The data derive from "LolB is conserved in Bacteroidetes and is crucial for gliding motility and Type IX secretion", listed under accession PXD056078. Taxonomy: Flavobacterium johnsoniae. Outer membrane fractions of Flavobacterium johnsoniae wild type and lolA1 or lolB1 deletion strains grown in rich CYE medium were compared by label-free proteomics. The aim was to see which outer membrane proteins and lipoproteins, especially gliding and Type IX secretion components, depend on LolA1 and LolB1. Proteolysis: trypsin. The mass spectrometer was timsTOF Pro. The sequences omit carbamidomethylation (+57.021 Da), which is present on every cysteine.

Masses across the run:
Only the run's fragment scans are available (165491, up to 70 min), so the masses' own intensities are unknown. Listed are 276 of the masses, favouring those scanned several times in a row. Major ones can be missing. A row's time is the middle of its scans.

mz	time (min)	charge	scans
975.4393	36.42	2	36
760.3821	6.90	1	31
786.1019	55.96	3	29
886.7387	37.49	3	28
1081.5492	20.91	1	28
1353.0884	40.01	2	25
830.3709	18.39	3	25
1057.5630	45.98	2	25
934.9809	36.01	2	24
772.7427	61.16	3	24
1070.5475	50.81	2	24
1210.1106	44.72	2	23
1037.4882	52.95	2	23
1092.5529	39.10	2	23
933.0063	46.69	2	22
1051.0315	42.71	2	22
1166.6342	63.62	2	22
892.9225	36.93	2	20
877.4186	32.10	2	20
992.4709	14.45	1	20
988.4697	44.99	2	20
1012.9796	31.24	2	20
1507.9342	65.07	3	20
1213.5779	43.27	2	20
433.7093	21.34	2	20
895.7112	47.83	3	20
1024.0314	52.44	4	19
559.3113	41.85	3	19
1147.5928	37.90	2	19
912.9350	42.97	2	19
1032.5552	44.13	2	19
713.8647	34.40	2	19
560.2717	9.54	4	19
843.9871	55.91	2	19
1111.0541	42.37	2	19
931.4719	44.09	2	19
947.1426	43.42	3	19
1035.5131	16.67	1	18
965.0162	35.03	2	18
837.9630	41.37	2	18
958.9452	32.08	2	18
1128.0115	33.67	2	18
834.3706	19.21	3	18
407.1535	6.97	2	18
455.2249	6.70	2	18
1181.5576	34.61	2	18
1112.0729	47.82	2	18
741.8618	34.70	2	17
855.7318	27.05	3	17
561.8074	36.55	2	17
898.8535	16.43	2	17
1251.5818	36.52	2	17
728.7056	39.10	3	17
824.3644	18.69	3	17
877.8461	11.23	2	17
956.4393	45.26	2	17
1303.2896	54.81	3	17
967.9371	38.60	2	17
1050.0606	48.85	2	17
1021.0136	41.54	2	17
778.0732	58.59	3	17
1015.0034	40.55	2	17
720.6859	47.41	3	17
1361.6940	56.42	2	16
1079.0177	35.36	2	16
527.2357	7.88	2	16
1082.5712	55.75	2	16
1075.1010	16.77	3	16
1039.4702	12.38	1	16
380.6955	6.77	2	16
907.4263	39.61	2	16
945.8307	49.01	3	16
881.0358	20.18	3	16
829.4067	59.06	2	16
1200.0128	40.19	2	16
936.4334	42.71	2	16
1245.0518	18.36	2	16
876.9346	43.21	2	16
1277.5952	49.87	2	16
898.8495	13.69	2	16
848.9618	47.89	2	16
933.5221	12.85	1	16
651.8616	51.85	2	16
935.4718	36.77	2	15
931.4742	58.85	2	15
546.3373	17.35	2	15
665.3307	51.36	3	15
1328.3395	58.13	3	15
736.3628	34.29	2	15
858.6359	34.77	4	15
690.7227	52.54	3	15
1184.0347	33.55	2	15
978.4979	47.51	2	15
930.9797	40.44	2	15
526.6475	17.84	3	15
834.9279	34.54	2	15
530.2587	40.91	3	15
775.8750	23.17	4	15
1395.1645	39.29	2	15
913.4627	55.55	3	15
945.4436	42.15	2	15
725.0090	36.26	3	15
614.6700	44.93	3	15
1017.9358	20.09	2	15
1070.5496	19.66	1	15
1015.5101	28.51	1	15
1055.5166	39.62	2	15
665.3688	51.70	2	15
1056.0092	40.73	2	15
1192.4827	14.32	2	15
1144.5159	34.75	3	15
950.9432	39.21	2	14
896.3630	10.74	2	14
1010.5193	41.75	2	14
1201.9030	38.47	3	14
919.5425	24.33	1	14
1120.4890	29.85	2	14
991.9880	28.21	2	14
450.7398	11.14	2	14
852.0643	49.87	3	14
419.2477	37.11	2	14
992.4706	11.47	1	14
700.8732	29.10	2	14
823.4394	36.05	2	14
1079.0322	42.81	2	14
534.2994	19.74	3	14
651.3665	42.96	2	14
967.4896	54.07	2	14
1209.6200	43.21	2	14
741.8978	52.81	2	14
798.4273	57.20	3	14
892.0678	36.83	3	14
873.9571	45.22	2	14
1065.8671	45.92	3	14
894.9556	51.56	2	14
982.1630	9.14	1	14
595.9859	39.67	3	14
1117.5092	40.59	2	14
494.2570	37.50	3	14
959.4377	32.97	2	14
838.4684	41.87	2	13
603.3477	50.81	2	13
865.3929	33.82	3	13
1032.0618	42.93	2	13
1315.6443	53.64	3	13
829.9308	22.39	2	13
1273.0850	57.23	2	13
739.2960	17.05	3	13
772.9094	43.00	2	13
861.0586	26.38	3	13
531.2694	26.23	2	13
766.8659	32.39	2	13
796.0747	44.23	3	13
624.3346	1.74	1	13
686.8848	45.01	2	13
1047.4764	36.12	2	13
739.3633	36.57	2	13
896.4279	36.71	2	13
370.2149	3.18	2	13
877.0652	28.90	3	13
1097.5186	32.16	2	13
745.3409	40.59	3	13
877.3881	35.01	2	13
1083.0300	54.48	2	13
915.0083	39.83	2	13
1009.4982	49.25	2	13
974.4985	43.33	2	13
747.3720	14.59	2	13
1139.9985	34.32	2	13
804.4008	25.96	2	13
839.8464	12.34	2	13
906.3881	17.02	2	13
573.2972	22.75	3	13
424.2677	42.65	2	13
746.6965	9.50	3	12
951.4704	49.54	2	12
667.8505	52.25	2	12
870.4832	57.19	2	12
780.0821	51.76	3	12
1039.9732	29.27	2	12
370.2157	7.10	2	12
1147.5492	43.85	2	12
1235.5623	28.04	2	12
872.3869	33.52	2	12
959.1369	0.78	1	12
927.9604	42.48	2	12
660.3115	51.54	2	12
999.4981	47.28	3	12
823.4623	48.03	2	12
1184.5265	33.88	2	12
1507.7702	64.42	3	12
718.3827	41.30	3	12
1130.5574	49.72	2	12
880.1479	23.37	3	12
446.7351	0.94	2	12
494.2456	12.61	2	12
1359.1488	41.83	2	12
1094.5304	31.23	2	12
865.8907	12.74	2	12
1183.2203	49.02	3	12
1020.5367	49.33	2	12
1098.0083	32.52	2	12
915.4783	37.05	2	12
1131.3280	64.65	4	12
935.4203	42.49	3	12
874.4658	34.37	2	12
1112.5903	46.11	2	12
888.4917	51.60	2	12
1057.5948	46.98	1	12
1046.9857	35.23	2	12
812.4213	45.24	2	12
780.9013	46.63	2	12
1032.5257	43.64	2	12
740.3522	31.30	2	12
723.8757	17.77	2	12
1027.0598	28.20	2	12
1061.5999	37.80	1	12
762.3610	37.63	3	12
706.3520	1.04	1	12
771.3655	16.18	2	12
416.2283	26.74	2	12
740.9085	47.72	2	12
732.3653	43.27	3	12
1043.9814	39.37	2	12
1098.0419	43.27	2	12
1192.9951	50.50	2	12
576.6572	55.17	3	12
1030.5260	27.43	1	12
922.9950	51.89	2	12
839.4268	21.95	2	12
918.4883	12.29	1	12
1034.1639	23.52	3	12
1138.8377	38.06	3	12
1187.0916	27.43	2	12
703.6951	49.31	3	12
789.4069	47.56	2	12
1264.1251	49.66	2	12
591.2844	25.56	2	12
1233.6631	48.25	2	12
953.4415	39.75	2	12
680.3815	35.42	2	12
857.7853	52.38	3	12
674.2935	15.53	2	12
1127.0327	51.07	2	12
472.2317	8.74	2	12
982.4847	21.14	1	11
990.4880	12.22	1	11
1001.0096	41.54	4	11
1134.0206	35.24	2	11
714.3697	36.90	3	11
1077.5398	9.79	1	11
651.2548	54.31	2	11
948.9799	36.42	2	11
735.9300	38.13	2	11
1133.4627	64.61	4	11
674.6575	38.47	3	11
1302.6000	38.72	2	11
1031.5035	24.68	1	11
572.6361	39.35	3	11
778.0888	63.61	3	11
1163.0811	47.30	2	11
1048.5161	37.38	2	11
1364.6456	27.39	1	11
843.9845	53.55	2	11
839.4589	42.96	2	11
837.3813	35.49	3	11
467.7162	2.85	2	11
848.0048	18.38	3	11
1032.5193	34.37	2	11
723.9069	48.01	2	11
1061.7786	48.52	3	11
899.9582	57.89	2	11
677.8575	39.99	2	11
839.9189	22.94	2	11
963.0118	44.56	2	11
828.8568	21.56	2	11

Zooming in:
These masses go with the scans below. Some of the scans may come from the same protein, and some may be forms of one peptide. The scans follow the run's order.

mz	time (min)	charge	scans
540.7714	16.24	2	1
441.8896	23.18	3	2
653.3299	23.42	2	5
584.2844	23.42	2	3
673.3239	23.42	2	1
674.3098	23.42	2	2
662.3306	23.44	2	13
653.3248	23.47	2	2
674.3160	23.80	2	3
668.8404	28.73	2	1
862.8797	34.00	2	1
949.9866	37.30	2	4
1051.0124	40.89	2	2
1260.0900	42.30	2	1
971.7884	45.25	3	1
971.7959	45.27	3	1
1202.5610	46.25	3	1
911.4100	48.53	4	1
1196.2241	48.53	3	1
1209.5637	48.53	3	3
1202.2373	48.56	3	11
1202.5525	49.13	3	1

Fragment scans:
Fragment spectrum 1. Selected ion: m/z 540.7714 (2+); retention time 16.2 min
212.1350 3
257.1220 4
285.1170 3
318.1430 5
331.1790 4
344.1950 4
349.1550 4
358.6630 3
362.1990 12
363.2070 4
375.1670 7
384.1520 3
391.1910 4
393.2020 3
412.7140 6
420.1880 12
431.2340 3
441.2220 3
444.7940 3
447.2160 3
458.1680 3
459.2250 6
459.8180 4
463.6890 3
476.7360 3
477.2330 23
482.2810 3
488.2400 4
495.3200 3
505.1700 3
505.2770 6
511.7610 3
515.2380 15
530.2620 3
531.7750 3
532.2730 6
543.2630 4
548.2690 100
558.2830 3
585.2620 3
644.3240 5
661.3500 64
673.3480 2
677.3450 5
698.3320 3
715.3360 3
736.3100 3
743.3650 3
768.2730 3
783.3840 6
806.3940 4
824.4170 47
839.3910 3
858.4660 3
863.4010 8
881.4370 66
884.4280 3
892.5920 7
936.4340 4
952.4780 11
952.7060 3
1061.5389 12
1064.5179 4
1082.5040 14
Possible sequences:
- GAAGYIADNTK: 0.99
Protein: RagB/SusD domain protein (Fjoh_4558, A5FB66)
Peak identities: 257.1220 -> b(4), 331.1790 -> y(6)(2+), 344.1950 -> y(3)-H2O, 362.1990 -> y(3), 412.7140 -> y(7)(2+), 420.1880 -> b(5), 441.2220 -> y(8)(2+), 459.2250 -> y(4)-H2O, 476.7360 -> y(9)(2+), 477.2330 -> y(4), 530.2620 -> y(5)-H2O, 548.2690 -> y(5), 644.3240 -> y(6)-NH3, 661.3500 -> y(6), 806.3940 -> y(7)-H2O, 824.4170 -> y(7), 881.4370 -> y(8), 952.4780 -> y(9)

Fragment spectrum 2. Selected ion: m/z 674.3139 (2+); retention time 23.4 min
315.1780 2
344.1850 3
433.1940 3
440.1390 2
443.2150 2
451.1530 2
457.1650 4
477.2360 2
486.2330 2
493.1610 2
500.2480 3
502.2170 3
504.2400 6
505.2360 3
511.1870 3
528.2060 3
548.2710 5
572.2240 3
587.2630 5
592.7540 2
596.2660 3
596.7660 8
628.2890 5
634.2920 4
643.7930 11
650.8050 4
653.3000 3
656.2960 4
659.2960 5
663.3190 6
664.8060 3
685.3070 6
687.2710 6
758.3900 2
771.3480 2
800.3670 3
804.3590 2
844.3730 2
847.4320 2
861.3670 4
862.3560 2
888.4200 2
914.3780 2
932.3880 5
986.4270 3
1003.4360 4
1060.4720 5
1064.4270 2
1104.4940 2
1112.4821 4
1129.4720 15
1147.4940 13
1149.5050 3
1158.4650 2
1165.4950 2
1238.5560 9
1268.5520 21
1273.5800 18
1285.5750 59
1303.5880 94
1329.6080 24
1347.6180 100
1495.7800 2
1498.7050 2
Possible sequences:
- GVSGAAGYIADNTK plus an aluminium ion in place of three protons (+23.958 Da), site not determined: 0.40
Protein: RagB/SusD domain protein (Fjoh_4558, A5FB66), if the peptide is right
Peak identities: 500.2480 -> b(7), 572.2240 -> y(5), 587.2630 -> y(12)-H2O(2+), 596.2660 -> y(12)(2+), 663.3190 -> b(8), 685.3070 -> y(6), 758.3900 -> b(9)-H2O, 847.4320 -> b(10), 986.4270 -> b(11), 1104.4940 -> y(11), 1273.5800 -> y(13)-NH3, 1347.6180 -> parent

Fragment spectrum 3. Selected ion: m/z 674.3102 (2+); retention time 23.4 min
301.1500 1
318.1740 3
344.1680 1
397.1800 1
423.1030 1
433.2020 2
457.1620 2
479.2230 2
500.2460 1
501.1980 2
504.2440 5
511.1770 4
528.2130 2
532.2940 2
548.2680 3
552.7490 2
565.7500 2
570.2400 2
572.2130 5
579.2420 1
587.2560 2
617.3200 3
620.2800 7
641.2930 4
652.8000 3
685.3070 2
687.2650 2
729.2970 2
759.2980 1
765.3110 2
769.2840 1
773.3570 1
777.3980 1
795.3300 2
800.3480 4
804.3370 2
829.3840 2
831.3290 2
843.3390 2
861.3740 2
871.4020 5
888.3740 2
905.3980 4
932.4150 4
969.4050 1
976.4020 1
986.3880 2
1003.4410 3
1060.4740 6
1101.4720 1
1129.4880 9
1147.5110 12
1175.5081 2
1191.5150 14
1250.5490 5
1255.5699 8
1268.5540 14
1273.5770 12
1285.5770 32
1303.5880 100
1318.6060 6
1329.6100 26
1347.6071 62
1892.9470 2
Possible sequences: no reliable match

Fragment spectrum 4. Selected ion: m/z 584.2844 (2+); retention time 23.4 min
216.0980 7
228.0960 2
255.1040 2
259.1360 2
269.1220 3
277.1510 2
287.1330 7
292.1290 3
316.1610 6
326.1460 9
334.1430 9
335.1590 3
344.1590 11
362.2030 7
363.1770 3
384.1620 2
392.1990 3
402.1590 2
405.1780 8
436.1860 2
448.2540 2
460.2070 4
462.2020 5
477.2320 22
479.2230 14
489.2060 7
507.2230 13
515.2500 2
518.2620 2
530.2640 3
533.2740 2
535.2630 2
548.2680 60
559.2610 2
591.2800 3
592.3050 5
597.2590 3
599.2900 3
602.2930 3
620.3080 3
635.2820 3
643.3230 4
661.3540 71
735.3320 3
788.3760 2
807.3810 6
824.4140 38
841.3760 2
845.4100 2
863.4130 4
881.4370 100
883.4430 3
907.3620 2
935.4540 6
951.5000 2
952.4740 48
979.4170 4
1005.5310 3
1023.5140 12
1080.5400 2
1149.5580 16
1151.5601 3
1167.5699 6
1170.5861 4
Compared with scan 1, this peptide measures about 87.03 Da heavier. The peaks in common include scan 1's y(3), y(4), y(5), y(6), y(7), y(8) and y(9). Shifted by that mass: scan 1's b(5) to 507.2230 (b(6) here).
Possible sequences:
- SGAAGYIADNTK: 0.99
Protein: RagB/SusD domain protein (Fjoh_4558, A5FB66)
Peak identities: 216.0980 -> b(3), 269.1220 -> b(4)-H2O, 287.1330 -> b(4), 292.1290 -> internal AGY, 316.1610 -> a(5), 326.1460 -> b(5)-H2O, 344.1590 -> b(5), 362.2030 -> y(3), 460.2070 -> y(4)-NH3, 477.2320 -> y(4), 479.2230 -> a(6), 489.2060 -> b(6)-H2O, 507.2230 -> b(6), 530.2640 -> y(5)-H2O, 548.2680 -> y(5), 602.2930 -> b(7)-H2O, 620.3080 -> b(7), 661.3540 -> y(6), 807.3810 -> y(7)-NH3, 824.4140 -> y(7), 881.4370 -> y(8), 935.4540 -> y(9)-NH3, 952.4740 -> y(9), 1023.5140 -> y(10), 1080.5400 -> y(11), 1167.5699 -> parent

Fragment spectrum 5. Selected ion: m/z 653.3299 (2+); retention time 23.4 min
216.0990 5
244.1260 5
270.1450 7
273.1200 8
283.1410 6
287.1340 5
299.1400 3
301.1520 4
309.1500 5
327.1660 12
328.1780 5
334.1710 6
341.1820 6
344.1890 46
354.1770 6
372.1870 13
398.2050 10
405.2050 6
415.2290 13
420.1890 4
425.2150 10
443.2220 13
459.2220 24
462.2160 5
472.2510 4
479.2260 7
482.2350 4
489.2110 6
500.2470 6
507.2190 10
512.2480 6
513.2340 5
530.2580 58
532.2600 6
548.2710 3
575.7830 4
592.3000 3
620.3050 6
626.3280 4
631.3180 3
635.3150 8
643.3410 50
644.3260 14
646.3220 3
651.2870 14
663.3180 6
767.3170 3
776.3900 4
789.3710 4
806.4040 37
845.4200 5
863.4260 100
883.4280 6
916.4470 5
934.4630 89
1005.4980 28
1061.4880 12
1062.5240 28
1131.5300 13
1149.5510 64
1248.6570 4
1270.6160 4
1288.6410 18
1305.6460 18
Possible sequences:
- GVSGAAGYIADNT[-18.0106]K: 0.85
Protein: RagB/SusD domain protein (Fjoh_4558, A5FB66)
Peak identities: 216.0990 -> internal SGA, 244.1260 -> b(3), 283.1410 -> b(4)-H2O, 287.1340 -> internal SGAA, 301.1520 -> b(4), 327.1660 -> y(3)-NH3, 344.1890 -> y(3), 354.1770 -> b(5)-H2O, 372.1870 -> b(5), 415.2290 -> a(6), 425.2150 -> b(6)-H2O, 443.2220 -> b(6), 459.2220 -> y(4), 472.2510 -> a(7), 482.2350 -> b(7)-H2O, 500.2470 -> b(7), 512.2480 -> y(5)-H2O, 513.2340 -> y(5)-NH3, 530.2580 -> y(5), 635.3150 -> a(8), 643.3410 -> y(6), 644.3260 -> parent-H2O(2+), 663.3180 -> b(8), 776.3900 -> b(9), 789.3710 -> y(7)-NH3, 806.4040 -> y(7), 845.4200 -> y(8)-H2O, 863.4260 -> y(8), 916.4470 -> y(9)-H2O, 934.4630 -> y(9), 1005.4980 -> y(10), 1062.5240 -> y(11), 1131.5300 -> y(12)-H2O, 1149.5510 -> y(12), 1305.6460 -> parent

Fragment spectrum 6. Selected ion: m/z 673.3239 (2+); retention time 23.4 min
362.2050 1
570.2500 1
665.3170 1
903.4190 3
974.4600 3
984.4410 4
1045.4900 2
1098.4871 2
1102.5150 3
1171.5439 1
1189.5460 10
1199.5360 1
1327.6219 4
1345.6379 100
Relative to scan 5, the neutral mass is about 39.99 Da heavier. Shifted by that mass: scan 5's y(5) to 570.2500, y(8) to 903.4190, y(9) to 974.4600, y(10) to 1045.4900, y(11) to 1102.5150.
Possible sequences:
- GVSGAAGYIADNTK and a sodium ion in place of a proton (+21.982 Da), position not fixed by the fragments: 0.90
Protein: RagB/SusD domain protein (Fjoh_4558, A5FB66)
Peak identities: 362.2050 -> y(3), 570.2500 -> y(5), 665.3170 -> y(6)-H2O, 903.4190 -> y(8), 974.4600 -> y(9), 984.4410 -> b(11), 1045.4900 -> y(10), 1098.4871 -> b(12), 1102.5150 -> y(11), 1171.5439 -> y(12)-H2O, 1189.5460 -> y(12), 1199.5360 -> b(13), 1345.6379 -> parent

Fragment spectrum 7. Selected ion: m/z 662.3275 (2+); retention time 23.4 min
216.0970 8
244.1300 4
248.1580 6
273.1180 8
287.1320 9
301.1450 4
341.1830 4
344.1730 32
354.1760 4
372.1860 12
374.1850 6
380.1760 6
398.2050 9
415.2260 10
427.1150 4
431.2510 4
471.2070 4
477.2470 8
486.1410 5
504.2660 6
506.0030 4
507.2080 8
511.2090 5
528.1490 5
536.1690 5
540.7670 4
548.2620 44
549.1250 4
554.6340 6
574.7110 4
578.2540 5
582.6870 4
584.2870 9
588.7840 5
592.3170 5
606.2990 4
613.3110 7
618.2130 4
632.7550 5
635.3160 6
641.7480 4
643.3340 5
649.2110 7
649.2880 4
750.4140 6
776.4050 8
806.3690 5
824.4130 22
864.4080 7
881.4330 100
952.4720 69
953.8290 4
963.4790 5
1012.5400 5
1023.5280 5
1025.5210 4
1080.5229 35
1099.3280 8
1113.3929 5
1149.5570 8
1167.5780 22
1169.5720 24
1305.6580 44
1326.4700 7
Relative to scan 5, the neutral mass is about 18.00 Da heavier. The peaks in common include that scan's b(3), b(4), b(5) and b(9). Shifted by that mass: that scan's y(5) to 548.2620, y(7) to 824.4130, y(8) to 881.4330, y(9) to 952.4720, y(11) to 1080.5229.
Possible sequences:
- GVSGAAGYIADNTK: 0.99
Protein: RagB/SusD domain protein (Fjoh_4558, A5FB66)
Peak identities: 216.0970 -> internal NT, 244.1300 -> b(3), 248.1580 -> y(2), 287.1320 -> internal SGAA, 301.1450 -> b(4), 354.1760 -> b(5)-H2O, 372.1860 -> b(5), 540.7670 -> y(11)(2+), 548.2620 -> y(5), 584.2870 -> y(12)(2+), 643.3340 -> y(6)-H2O, 776.4050 -> b(9), 824.4130 -> y(7), 864.4080 -> y(8)-NH3, 881.4330 -> y(8), 952.4720 -> y(9), 1023.5280 -> y(10), 1080.5229 -> y(11), 1149.5570 -> y(12)-H2O, 1167.5780 -> y(12)

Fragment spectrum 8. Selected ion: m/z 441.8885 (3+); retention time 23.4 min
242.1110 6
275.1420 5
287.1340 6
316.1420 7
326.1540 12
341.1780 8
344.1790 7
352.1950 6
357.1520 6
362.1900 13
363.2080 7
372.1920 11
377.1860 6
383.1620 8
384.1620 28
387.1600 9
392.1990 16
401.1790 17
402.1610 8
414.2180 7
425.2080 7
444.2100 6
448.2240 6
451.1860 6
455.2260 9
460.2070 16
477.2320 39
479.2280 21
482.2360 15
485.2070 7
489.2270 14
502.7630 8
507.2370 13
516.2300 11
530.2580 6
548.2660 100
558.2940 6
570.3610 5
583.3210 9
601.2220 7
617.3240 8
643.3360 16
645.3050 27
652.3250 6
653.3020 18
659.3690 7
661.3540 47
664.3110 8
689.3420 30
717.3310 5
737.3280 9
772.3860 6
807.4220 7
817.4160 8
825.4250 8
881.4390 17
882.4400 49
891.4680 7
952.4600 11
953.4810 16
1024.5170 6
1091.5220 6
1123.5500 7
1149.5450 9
Same neutral mass as scan 7, at another charge and at about the same time. Shared peaks include that scan's b(5), y(5), y(8) and y(9).
Possible sequences:
- GVSGAAGYIADNTK: 0.90
Protein: RagB/SusD domain protein (Fjoh_4558, A5FB66)
Peak identities: 287.1340 -> internal SGAA, 372.1920 -> b(5), 402.1610 -> internal ADNT, 425.2080 -> b(6)-H2O, 460.2070 -> y(4)-NH3, 477.2320 -> y(4), 482.2360 -> b(7)-H2O, 530.2580 -> y(5)-H2O, 548.2660 -> y(5), 643.3360 -> y(6)-H2O, 645.3050 -> b(8)-H2O, 661.3540 -> y(6), 881.4390 -> y(8), 952.4600 -> y(9), 1149.5450 -> y(12)-H2O

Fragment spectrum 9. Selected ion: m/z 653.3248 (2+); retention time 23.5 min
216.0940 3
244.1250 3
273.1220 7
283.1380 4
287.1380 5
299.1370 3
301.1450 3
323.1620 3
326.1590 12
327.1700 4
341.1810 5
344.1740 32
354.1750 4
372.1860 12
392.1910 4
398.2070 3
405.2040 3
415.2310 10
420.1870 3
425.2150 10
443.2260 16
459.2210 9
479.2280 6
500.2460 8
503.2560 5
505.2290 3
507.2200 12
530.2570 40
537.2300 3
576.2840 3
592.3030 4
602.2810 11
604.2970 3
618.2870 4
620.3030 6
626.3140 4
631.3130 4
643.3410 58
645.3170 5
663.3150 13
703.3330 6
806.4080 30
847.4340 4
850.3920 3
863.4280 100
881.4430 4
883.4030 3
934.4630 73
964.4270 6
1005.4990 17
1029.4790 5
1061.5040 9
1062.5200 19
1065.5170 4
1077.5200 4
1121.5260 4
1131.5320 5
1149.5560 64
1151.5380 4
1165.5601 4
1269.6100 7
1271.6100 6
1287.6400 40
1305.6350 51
The same precursor as scan 5 and at about the same time. Shared peaks include scan 5's y(5), y(6), y(7), y(8), y(9), y(10), y(11) and y(12).
Possible sequences:
- GVSGAAGYIADNT[-18.0106]K: 0.75
- GVSGAAGYIAD[-18.0106]NTK: 0.15
Protein: RagB/SusD domain protein (Fjoh_4558, A5FB66)
Peak identities, assuming the first: 244.1250 -> b(3), 283.1380 -> b(4)-H2O, 301.1450 -> b(4), 327.1700 -> y(3)-NH3, 354.1750 -> b(5)-H2O, 372.1860 -> b(5), 415.2310 -> a(6), 425.2150 -> b(6)-H2O, 443.2260 -> b(6), 459.2210 -> y(4), 500.2460 -> b(7), 503.2560 -> y(10)(2+), 530.2570 -> y(5), 626.3140 -> y(6)-NH3, 643.3410 -> y(6), 663.3150 -> b(8), 806.4080 -> y(7), 847.4340 -> b(10), 863.4280 -> y(8), 934.4630 -> y(9), 1005.4990 -> y(10), 1062.5200 -> y(11), 1131.5320 -> y(12)-H2O, 1149.5560 -> y(12), 1305.6350 -> parent

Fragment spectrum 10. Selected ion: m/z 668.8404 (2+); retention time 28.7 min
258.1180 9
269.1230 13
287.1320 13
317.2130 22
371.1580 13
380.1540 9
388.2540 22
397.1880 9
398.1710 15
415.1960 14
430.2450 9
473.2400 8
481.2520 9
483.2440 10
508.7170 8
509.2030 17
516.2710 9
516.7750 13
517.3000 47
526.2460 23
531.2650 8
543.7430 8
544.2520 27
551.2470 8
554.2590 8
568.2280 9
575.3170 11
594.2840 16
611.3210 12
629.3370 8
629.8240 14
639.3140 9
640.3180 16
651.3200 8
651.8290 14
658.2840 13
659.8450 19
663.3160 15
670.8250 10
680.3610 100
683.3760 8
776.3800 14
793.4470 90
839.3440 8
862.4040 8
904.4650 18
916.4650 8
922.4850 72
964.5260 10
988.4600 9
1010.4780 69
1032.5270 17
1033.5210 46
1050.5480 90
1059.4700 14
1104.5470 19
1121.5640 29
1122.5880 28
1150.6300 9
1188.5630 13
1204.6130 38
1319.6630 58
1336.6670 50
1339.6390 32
Possible sequences:
- GGTAQELYEAGIK: 0.99
Protein: RagB/SusD domain protein (Fjoh_4558, A5FB66)
Peak identities: 269.1230 -> b(4)-H2O, 287.1320 -> b(4), 317.2130 -> y(3), 388.2540 -> y(4), 397.1880 -> b(5)-H2O, 398.1710 -> b(5)-NH3, 415.1960 -> b(5), 516.7750 -> y(9)-H2O(2+), 517.3000 -> y(5), 639.3140 -> b(7)-H2O, 640.3180 -> y(12)(2+), 659.8450 -> parent-H2O(2+), 680.3610 -> y(6), 793.4470 -> y(7), 904.4650 -> y(8)-H2O, 922.4850 -> y(8), 1032.5270 -> y(9)-H2O, 1033.5210 -> y(9)-NH3, 1050.5480 -> y(9), 1059.4700 -> b(11)-H2O, 1104.5470 -> y(10)-NH3, 1121.5640 -> y(10), 1204.6130 -> y(11)-H2O, 1336.6670 -> parent

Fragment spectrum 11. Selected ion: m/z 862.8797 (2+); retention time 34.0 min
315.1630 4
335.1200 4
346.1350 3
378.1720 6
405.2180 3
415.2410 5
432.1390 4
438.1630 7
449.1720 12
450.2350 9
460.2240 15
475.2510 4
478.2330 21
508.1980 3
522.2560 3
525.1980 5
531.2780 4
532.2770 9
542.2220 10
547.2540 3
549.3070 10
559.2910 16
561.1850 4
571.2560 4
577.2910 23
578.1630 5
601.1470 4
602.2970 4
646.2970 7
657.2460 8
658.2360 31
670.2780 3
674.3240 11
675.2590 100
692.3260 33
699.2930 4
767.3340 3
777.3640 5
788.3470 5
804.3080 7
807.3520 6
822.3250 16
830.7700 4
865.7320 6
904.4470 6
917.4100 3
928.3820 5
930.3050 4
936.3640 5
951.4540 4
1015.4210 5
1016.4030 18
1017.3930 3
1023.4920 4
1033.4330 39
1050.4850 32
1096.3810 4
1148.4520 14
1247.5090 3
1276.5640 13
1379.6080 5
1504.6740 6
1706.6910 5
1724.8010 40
Possible sequences:
- TAAAYVDPNFPENNSD: 0.99
Protein: RagB/SusD domain protein (Fjoh_4558, A5FB66)
Peak identities: 315.1630 -> b(4), 335.1200 -> y(3), 432.1390 -> y(4)-NH3, 450.2350 -> a(5), 460.2240 -> b(5)-H2O, 478.2330 -> b(5), 542.2220 -> internal PENNS, 549.3070 -> a(6), 559.2910 -> b(6)-H2O, 561.1850 -> y(5)-NH3, 577.2910 -> b(6), 657.2460 -> y(6)-H2O, 658.2360 -> y(6)-NH3, 674.3240 -> b(7)-H2O, 675.2590 -> y(6), 692.3260 -> b(7), 804.3080 -> y(7)-H2O, 822.3250 -> y(7), 936.3640 -> y(8), 1015.4210 -> y(9)-H2O, 1016.4030 -> y(9)-NH3, 1033.4330 -> y(9), 1050.4850 -> b(10), 1148.4520 -> y(10), 1247.5090 -> y(11), 1276.5640 -> b(12), 1504.6740 -> b(14)

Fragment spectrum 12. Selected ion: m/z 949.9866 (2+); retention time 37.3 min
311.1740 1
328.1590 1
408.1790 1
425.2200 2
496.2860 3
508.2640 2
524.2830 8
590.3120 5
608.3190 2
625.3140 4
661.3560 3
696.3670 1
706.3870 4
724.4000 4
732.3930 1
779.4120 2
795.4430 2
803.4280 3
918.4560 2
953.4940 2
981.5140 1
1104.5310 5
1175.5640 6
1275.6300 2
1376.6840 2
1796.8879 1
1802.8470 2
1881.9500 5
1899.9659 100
Possible sequences:
- PVNNVTVAWDAAATNEVK: 0.99
Protein: RagB/SusD domain protein (Fjoh_4558, A5FB66)
Peak identities: 311.1740 -> b(3), 425.2200 -> b(4), 496.2860 -> a(5), 524.2830 -> b(5), 590.3120 -> y(5), 661.3560 -> y(6), 706.3870 -> b(7)-H2O, 724.4000 -> b(7), 732.3930 -> y(7), 795.4430 -> b(8), 803.4280 -> y(8), 918.4560 -> y(9), 981.5140 -> b(9), 1104.5310 -> y(10), 1175.5640 -> y(11)

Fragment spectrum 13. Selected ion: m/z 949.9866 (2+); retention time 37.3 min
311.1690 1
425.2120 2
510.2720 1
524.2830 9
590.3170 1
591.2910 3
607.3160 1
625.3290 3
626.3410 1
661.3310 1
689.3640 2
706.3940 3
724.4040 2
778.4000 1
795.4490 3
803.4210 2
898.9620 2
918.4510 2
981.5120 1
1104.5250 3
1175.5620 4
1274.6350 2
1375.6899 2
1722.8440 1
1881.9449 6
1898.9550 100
The same precursor as scan 12 and at about the same time. Shared peaks include scan 12's b(7), b(8), b(9), y(5), y(8), y(9), y(10) and y(11).
Possible sequences:
- PVNNVTVAWDAAATNEVK: 0.99
Protein: RagB/SusD domain protein (Fjoh_4558, A5FB66)
Peak identities: 311.1690 -> b(3), 425.2120 -> b(4), 524.2830 -> b(5), 590.3170 -> y(5), 607.3160 -> b(6)-H2O, 625.3290 -> b(6), 706.3940 -> b(7)-H2O, 724.4040 -> b(7), 778.4000 -> b(8)-NH3, 795.4490 -> b(8), 803.4210 -> y(8), 918.4510 -> y(9), 981.5120 -> b(9), 1104.5250 -> y(10), 1175.5620 -> y(11), 1274.6350 -> y(12), 1375.6899 -> y(13), 1898.9550 -> parent

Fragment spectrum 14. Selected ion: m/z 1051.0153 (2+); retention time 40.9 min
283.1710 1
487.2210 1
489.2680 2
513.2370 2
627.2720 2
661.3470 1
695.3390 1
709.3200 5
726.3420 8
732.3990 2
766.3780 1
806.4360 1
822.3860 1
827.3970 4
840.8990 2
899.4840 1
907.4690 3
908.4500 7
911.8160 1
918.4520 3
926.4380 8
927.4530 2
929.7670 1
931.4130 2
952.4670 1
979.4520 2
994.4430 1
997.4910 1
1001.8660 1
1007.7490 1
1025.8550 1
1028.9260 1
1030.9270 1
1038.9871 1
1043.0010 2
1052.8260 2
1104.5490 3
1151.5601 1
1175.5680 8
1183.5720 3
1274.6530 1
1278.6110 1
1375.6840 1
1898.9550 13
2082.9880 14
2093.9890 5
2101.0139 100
Compared with scan 12, this peptide measures about 202.06 Da heavier. Shared peaks include scan 12's y(6), y(7), y(9), y(10) and y(11). Moved by the same mass: scan 12's b(3) to 513.2370 (b(5) here), b(4) to 627.2720 (b(6) here), b(5) to 726.3420 (b(7) here), b(8) to 997.4910 (b(10) here), b(9) to 1183.5720 (b(11) here).
Possible sequences:
- SDPVNNVTVAWDAAATNEVK: 0.99
Protein: RagB/SusD domain protein (Fjoh_4558, A5FB66)
Peak identities: 489.2680 -> y(4), 513.2370 -> b(5), 627.2720 -> b(6), 661.3470 -> y(6), 709.3200 -> b(7)-NH3, 726.3420 -> b(7), 732.3990 -> y(7), 827.3970 -> b(8), 908.4500 -> b(9)-H2O, 918.4520 -> y(9), 997.4910 -> b(10), 1104.5490 -> y(10), 1175.5680 -> y(11), 1183.5720 -> b(11), 1274.6530 -> y(12), 1375.6840 -> y(13), 1898.9550 -> y(18), 2101.0139 -> parent

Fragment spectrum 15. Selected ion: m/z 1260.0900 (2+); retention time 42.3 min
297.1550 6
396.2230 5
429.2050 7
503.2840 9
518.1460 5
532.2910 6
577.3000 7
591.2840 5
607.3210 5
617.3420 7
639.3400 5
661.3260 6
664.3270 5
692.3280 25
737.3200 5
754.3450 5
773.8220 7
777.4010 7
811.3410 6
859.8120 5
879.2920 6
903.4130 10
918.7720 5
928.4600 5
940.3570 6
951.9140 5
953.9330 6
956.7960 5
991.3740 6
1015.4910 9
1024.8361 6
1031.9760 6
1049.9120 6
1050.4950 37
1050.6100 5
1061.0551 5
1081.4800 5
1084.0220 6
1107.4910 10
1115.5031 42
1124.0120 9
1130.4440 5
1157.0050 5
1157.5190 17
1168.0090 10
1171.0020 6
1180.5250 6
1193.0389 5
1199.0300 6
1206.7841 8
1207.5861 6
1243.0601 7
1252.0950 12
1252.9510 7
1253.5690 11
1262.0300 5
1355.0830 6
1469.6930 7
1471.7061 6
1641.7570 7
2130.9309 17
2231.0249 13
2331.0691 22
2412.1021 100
Compared with scan 11, the neutral mass is about 794.42 Da heavier. Shared peaks include that scan's b(6), b(7) and b(10). Shifted by that mass: scan 11's y(6) to 1469.6930 (y(14) here).
Possible sequences:
- TAAAYVDPNFPENNSDPVNNVTVA: 0.90
Protein: RagB/SusD domain protein (Fjoh_4558, A5FB66)
Peak identities: 297.1550 -> b(4)-H2O, 503.2840 -> y(5), 577.3000 -> b(6), 692.3280 -> b(7), 903.4130 -> b(9), 928.4600 -> y(9), 1015.4910 -> y(10), 1050.4950 -> b(10), 1469.6930 -> y(14), 2130.9309 -> b(20), 2331.0691 -> b(22), 2412.1021 -> b(23)-H2O

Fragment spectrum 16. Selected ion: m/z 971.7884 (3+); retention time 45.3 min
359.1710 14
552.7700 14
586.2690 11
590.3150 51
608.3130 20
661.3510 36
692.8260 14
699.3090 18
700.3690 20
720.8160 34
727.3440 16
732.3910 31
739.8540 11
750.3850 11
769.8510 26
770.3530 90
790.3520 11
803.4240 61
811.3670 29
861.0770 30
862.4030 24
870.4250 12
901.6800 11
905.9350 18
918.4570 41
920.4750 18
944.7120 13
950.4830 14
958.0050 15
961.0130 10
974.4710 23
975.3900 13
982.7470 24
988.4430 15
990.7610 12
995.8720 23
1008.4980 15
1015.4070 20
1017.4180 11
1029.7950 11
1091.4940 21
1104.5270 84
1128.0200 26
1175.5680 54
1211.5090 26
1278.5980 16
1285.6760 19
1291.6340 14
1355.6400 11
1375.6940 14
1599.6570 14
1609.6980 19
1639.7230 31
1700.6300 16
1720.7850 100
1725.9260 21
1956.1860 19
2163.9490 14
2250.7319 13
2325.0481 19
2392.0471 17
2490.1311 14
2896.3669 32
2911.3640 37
Relative to scan 14, this peptide measures about 812.33 Da heavier. The peaks in common include scan 14's y(6), y(7), y(9), y(10), y(11) and y(13). Shifted by that mass: scan 14's b(8) to 1639.7230 (b(15) here).
Possible sequences:
- PNFPENNSDPVNNVTVAWDAAATNEVK: 0.99
Protein: RagB/SusD domain protein (Fjoh_4558, A5FB66)
Peak identities: 359.1710 -> b(3), 552.7700 -> y(10)(2+), 590.3150 -> y(5), 661.3510 -> y(6), 699.3090 -> b(6), 732.3910 -> y(7), 803.4240 -> y(8), 918.4570 -> y(9), 1015.4070 -> b(9), 1104.5270 -> y(10), 1175.5680 -> y(11), 1375.6940 -> y(13), 1639.7230 -> b(15), 1720.7850 -> b(16)-H2O, 2163.9490 -> b(20)-H2O

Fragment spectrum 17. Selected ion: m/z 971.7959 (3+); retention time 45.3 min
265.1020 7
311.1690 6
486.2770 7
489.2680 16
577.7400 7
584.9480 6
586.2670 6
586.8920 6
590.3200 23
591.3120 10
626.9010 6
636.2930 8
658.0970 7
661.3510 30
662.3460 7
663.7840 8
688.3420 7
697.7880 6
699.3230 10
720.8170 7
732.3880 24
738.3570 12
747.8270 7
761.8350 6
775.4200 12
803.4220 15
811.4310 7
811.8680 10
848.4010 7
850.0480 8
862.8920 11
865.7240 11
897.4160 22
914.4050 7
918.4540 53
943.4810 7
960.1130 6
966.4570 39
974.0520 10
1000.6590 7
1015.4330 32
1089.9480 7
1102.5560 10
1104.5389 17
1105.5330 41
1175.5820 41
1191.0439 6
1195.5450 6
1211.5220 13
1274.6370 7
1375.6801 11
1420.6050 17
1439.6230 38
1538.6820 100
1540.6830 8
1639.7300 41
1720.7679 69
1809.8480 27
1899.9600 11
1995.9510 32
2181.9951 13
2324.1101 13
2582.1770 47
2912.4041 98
The same precursor as scan 16 and at about the same time. The peaks in common include that scan's y(5), y(6), y(7), y(8), y(9), y(10), y(11) and y(13).
Possible sequences:
- PNFPENNSDPVNNVTVAWDAAATNEVK: 0.99
Protein: RagB/SusD domain protein (Fjoh_4558, A5FB66)
Peak identities: 311.1690 -> internal PVN, 489.2680 -> y(4), 590.3200 -> y(5), 661.3510 -> y(6), 688.3420 -> y(13)(2+), 699.3230 -> b(6), 732.3880 -> y(7), 803.4220 -> y(8), 918.4540 -> y(9), 1104.5389 -> y(10), 1175.5820 -> y(11), 1211.5220 -> b(11), 1274.6370 -> y(12), 1375.6801 -> y(13), 1439.6230 -> b(13), 1538.6820 -> b(14), 1639.7300 -> b(15), 1720.7679 -> b(16)-H2O, 1809.8480 -> b(17), 1995.9510 -> b(18), 2181.9951 -> b(20)

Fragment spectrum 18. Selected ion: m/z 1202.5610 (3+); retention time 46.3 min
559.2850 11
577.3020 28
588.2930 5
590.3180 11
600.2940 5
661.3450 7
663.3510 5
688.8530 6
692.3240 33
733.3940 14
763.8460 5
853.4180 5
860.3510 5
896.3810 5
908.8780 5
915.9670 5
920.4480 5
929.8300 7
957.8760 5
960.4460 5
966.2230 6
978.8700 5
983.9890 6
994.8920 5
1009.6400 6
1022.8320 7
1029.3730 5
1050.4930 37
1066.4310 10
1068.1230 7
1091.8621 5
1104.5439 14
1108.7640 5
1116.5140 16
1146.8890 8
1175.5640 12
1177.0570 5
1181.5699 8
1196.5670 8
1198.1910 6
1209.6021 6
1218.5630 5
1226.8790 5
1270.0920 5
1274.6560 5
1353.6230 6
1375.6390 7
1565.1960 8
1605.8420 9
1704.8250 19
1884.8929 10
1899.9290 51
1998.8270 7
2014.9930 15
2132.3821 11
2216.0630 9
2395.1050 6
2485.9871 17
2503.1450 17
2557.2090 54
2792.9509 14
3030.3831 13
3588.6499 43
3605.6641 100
Possible sequences:
- TAAAYVDPNFPENNSDPVNN[+0.9840]VTVAWDAAATNEVK: 0.45
- TAAAYVDPNFPENNSDPVN[+0.9840]NVTVAWDAAATNEVK: 0.40
Protein: RagB/SusD domain protein (Fjoh_4558, A5FB66)
Peak identities, assuming the first: 559.2850 -> b(6)-H2O, 577.3020 -> b(6), 588.2930 -> y(11)(2+), 590.3180 -> y(5), 661.3450 -> y(6), 692.3240 -> b(7), 1050.4930 -> b(10), 1104.5439 -> y(10), 1175.5640 -> y(11), 1196.5670 -> parent-H2O(3+), 1270.0920 -> y(24)-NH3(2+), 1274.6560 -> y(12), 1899.9290 -> y(18), 2014.9930 -> y(19), 2216.0630 -> y(21)

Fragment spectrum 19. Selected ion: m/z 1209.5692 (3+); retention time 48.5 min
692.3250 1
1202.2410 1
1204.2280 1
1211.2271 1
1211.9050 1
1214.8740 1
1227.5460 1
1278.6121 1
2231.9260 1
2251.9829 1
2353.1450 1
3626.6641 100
Possible sequences:
- TAAAYVDPNFPENNSDPVNNVTVAWDAAATNEVK + a sodium ion in place of a proton (+21.982 Da) (site open): 0.40
Protein: RagB/SusD domain protein (Fjoh_4558, A5FB66), if the peptide is right
Peak identities: 2251.9829 -> b(21), 3626.6641 -> parent

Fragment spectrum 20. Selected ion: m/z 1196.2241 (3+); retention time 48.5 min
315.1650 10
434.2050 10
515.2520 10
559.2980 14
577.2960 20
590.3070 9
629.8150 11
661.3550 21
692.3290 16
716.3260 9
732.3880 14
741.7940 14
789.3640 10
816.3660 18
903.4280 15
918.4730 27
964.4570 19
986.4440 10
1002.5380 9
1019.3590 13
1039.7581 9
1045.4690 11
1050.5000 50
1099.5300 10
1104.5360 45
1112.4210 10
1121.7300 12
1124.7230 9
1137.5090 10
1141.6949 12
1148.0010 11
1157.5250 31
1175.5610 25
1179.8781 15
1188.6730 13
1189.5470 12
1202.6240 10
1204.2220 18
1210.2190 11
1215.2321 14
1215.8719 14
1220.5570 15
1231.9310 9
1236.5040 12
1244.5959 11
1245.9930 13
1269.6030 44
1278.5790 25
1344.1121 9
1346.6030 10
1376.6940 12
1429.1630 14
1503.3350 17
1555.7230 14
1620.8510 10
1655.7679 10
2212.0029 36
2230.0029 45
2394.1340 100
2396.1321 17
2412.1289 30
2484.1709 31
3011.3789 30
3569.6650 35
Possible sequences:
- TAAAYVDPNFPENNSDPVNNVT[-18.0106]VAWDAAATNEVK: 0.10
- TAAAYVDPNFPENNS[-18.0106]DPVNNVTVAWDAAATNEVK: 0.10
- TAAAYVDPNFPENNSD[-18.0106]PVNNVTVAWDAAATNEVK: 0.10
- TAAAYVDPNFPE[-18.0106]NNSDPVNNVTVAWDAAATNEVK: 0.05
Protein: RagB/SusD domain protein (Fjoh_4558, A5FB66), if the peptide is right
Peak identities, assuming the first: 315.1650 -> b(4), 559.2980 -> b(6)-H2O, 577.2960 -> b(6), 590.3070 -> y(5), 661.3550 -> y(6), 692.3290 -> b(7), 732.3880 -> y(7), 789.3640 -> b(8), 903.4280 -> b(9), 1050.5000 -> b(10), 1104.5360 -> y(10), 1175.5610 -> y(11), 1220.5570 -> y(23)(2+), 2212.0029 -> b(21)-H2O, 2230.0029 -> b(21), 2394.1340 -> b(23)-H2O, 2412.1289 -> b(23)

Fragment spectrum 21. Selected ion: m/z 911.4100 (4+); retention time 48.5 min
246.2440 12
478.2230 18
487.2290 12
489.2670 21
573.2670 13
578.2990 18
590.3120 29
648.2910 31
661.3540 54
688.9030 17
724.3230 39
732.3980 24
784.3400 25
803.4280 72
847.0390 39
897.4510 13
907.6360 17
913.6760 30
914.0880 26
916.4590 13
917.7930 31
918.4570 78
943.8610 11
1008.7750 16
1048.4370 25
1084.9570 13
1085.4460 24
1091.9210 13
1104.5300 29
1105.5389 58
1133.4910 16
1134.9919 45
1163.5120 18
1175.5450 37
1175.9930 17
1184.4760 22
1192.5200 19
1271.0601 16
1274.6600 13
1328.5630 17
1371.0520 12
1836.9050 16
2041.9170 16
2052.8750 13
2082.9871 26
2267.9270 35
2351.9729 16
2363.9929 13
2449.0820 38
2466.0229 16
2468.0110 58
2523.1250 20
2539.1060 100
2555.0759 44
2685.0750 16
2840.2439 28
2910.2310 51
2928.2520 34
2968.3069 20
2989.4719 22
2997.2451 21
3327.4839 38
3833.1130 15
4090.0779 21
Possible sequences:
- TAAAYVDPNFPENNSDPVNNVTVAWDAAATNEVK with a calcium ion in place of two protons (+37.947 Da); the site is not settled: 0.40
Protein: RagB/SusD domain protein (Fjoh_4558, A5FB66), if the peptide is right
Peak identities: 478.2230 -> b(5), 489.2670 -> y(4), 590.3120 -> y(5), 661.3540 -> y(6), 732.3980 -> y(7), 803.4280 -> y(8), 918.4570 -> y(9), 1104.5300 -> y(10), 1274.6600 -> y(12), 2082.9871 -> y(20)-H2O, 2267.9270 -> b(21), 2351.9729 -> b(22)-NH3, 2539.1060 -> b(24), 2840.2439 -> b(26)

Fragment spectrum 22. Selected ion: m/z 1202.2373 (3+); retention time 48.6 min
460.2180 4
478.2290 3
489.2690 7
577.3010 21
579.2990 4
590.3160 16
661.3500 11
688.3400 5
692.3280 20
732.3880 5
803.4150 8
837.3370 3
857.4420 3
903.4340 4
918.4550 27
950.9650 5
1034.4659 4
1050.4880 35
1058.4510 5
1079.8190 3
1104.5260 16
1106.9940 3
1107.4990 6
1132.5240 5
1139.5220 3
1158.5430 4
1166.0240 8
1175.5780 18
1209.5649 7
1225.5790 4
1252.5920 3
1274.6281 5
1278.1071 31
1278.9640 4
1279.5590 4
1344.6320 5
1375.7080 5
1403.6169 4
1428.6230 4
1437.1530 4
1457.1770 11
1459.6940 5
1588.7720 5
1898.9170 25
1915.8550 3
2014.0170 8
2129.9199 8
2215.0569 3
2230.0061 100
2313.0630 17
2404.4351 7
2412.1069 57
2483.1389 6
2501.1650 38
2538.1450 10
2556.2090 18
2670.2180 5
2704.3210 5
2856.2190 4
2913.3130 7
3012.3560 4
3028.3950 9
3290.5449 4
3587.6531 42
Relative to scan 17, this peptide measures about 691.32 Da heavier. The peaks in common include scan 17's y(7), y(8), y(9), y(10), y(11), y(12), y(13) and y(13)(2+). Moved by the same mass: scan 17's b(14) to 2230.0061 (b(21) here), b(17) to 2501.1650 (b(24) here).
Possible sequences:
- TAAAYVDPNFPENNSDPVNNVTVAWDAAATNEVK: 0.99
Protein: RagB/SusD domain protein (Fjoh_4558, A5FB66)
Peak identities: 460.2180 -> b(5)-H2O, 478.2290 -> b(5), 489.2690 -> y(4), 577.3010 -> b(6), 590.3160 -> y(5), 661.3500 -> y(6), 688.3400 -> y(13)(2+), 692.3280 -> b(7), 732.3880 -> y(7), 803.4150 -> y(8), 903.4340 -> b(9), 918.4550 -> y(9), 1050.4880 -> b(10), 1104.5260 -> y(10), 1158.5430 -> y(11)-NH3, 1175.5780 -> y(11), 1274.6281 -> y(12), 1278.1071 -> y(24)(2+), 1375.7080 -> y(13), 1457.1770 -> y(27)(2+), 1588.7720 -> y(15), 2014.0170 -> y(19), 2215.0569 -> y(21), 2230.0061 -> b(21), 2313.0630 -> b(22)-H2O, 2412.1069 -> b(23)-H2O, 2483.1389 -> b(24)-H2O, 2501.1650 -> b(24), 2538.1450 -> y(24)-NH3, 2670.2180 -> b(25)-NH3, 2856.2190 -> b(27)-NH3, 2913.3130 -> y(27), 3028.3950 -> y(28), 3290.5449 -> y(30)

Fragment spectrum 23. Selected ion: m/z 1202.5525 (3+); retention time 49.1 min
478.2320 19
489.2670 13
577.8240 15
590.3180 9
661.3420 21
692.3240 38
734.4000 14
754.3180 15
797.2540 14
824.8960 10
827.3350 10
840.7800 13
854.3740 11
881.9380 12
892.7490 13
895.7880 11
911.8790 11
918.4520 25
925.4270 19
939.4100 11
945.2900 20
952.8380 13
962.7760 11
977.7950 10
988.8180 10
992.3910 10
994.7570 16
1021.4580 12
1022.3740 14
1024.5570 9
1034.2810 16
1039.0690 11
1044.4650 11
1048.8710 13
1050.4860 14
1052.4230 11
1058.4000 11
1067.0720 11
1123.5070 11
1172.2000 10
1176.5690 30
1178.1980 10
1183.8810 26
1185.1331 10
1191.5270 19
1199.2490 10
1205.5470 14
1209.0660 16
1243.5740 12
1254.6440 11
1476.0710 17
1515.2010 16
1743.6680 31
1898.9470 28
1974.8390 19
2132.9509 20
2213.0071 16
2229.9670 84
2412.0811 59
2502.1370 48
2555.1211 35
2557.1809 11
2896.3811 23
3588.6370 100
Possible sequences:
- TAAAYVDPNFPENN[+0.9840]SDPVNNVTVAWDAAATNEVK: 0.35
- TAAAYVDPNFPEN[+0.9840]NSDPVNNVTVAWDAAATNEVK: 0.30
- TAAAYVDPNFPENNSDPVNN[+0.9840]VTVAWDAAATNEVK: 0.05
- TAAAYVDPNFPENNSDPVN[+0.9840]NVTVAWDAAATNEVK: 0.05
Protein: RagB/SusD domain protein (Fjoh_4558, A5FB66), if the peptide is right
Peak identities, assuming the first: 478.2320 -> b(5), 489.2670 -> y(4), 590.3180 -> y(5), 661.3420 -> y(6), 692.3240 -> b(7), 918.4520 -> y(9), 1050.4860 -> b(10), 1515.2010 -> y(28)(2+), 1898.9470 -> y(18), 2213.0071 -> b(21)-H2O, 2502.1370 -> b(24), 2896.3811 -> y(27)-H2O

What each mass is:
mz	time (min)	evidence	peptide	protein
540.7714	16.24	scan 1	GAAGYIADNTK	RagB/SusD domain protein (A5FB66)
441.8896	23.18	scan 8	GVSGAAGYIADNTK	RagB/SusD domain protein (A5FB66)
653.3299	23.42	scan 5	GVSGAAGYIADNT[-18.0106]K	RagB/SusD domain protein (A5FB66)
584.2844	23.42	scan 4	SGAAGYIADNTK	RagB/SusD domain protein (A5FB66)
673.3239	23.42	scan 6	GVSGAAGYIADNTK with a sodium ion in place of a proton (+21.982 Da) (unlocalised)	RagB/SusD domain protein (A5FB66)
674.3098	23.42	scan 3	no label	-
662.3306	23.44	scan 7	GVSGAAGYIADNTK	RagB/SusD domain protein (A5FB66)
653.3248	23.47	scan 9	GVSGAAGYIADNT[-18.0106]K (site uncertain)	RagB/SusD domain protein (A5FB66)
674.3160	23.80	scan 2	GVSGAAGYIADNTK with an aluminium ion in place of three protons (+23.958 Da) (unlocalised) (only a guess)	RagB/SusD domain protein (A5FB66), if the peptide is right
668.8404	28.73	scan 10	GGTAQELYEAGIK	RagB/SusD domain protein (A5FB66)
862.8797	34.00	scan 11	TAAAYVDPNFPENNSD	RagB/SusD domain protein (A5FB66)
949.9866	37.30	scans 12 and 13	PVNNVTVAWDAAATNEVK	RagB/SusD domain protein (A5FB66)
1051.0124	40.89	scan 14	SDPVNNVTVAWDAAATNEVK	RagB/SusD domain protein (A5FB66)
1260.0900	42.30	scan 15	TAAAYVDPNFPENNSDPVNNVTVA	RagB/SusD domain protein (A5FB66)
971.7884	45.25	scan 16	PNFPENNSDPVNNVTVAWDAAATNEVK	RagB/SusD domain protein (A5FB66)
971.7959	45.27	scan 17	PNFPENNSDPVNNVTVAWDAAATNEVK	RagB/SusD domain protein (A5FB66)
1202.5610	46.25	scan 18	TAAAYVDPNFPENNSDPVNN[+0.9840]VTVAWDAAATNEVK (site uncertain)	RagB/SusD domain protein (A5FB66)
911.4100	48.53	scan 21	TAAAYVDPNFPENNSDPVNNVTVAWDAAATNEVK with a calcium ion in place of two protons (+37.947 Da) (unlocalised) (only a guess)	RagB/SusD domain protein (A5FB66), if the peptide is right
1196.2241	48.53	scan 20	TAAAYVDPNFPENNSDPVNNVT[-18.0106]VAWDAAATNEVK (only a guess)	RagB/SusD domain protein (A5FB66), if the peptide is right
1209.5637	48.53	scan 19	TAAAYVDPNFPENNSDPVNNVTVAWDAAATNEVK and a sodium ion in place of a proton (+21.982 Da), position not fixed by the fragments (only a guess)	RagB/SusD domain protein (A5FB66), if the peptide is right
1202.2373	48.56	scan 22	TAAAYVDPNFPENNSDPVNNVTVAWDAAATNEVK	RagB/SusD domain protein (A5FB66)
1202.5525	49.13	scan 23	TAAAYVDPNFPENN[+0.9840]SDPVNNVTVAWDAAATNEVK (only a guess)	RagB/SusD domain protein (A5FB66), if the peptide is right

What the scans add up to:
- Scans 1, 4, 5, 6, 7, 8, 9, 10, 11, 12, 13, 14, 15, 16, 17, 18 and 22: 10 peptides of RagB/SusD domain protein (Fjoh_4558, A5FB66). These scans cover residues 368-380 and 387-434 of its 526 residues. Scans 2, 19, 20, 21 and 23 may belong here too.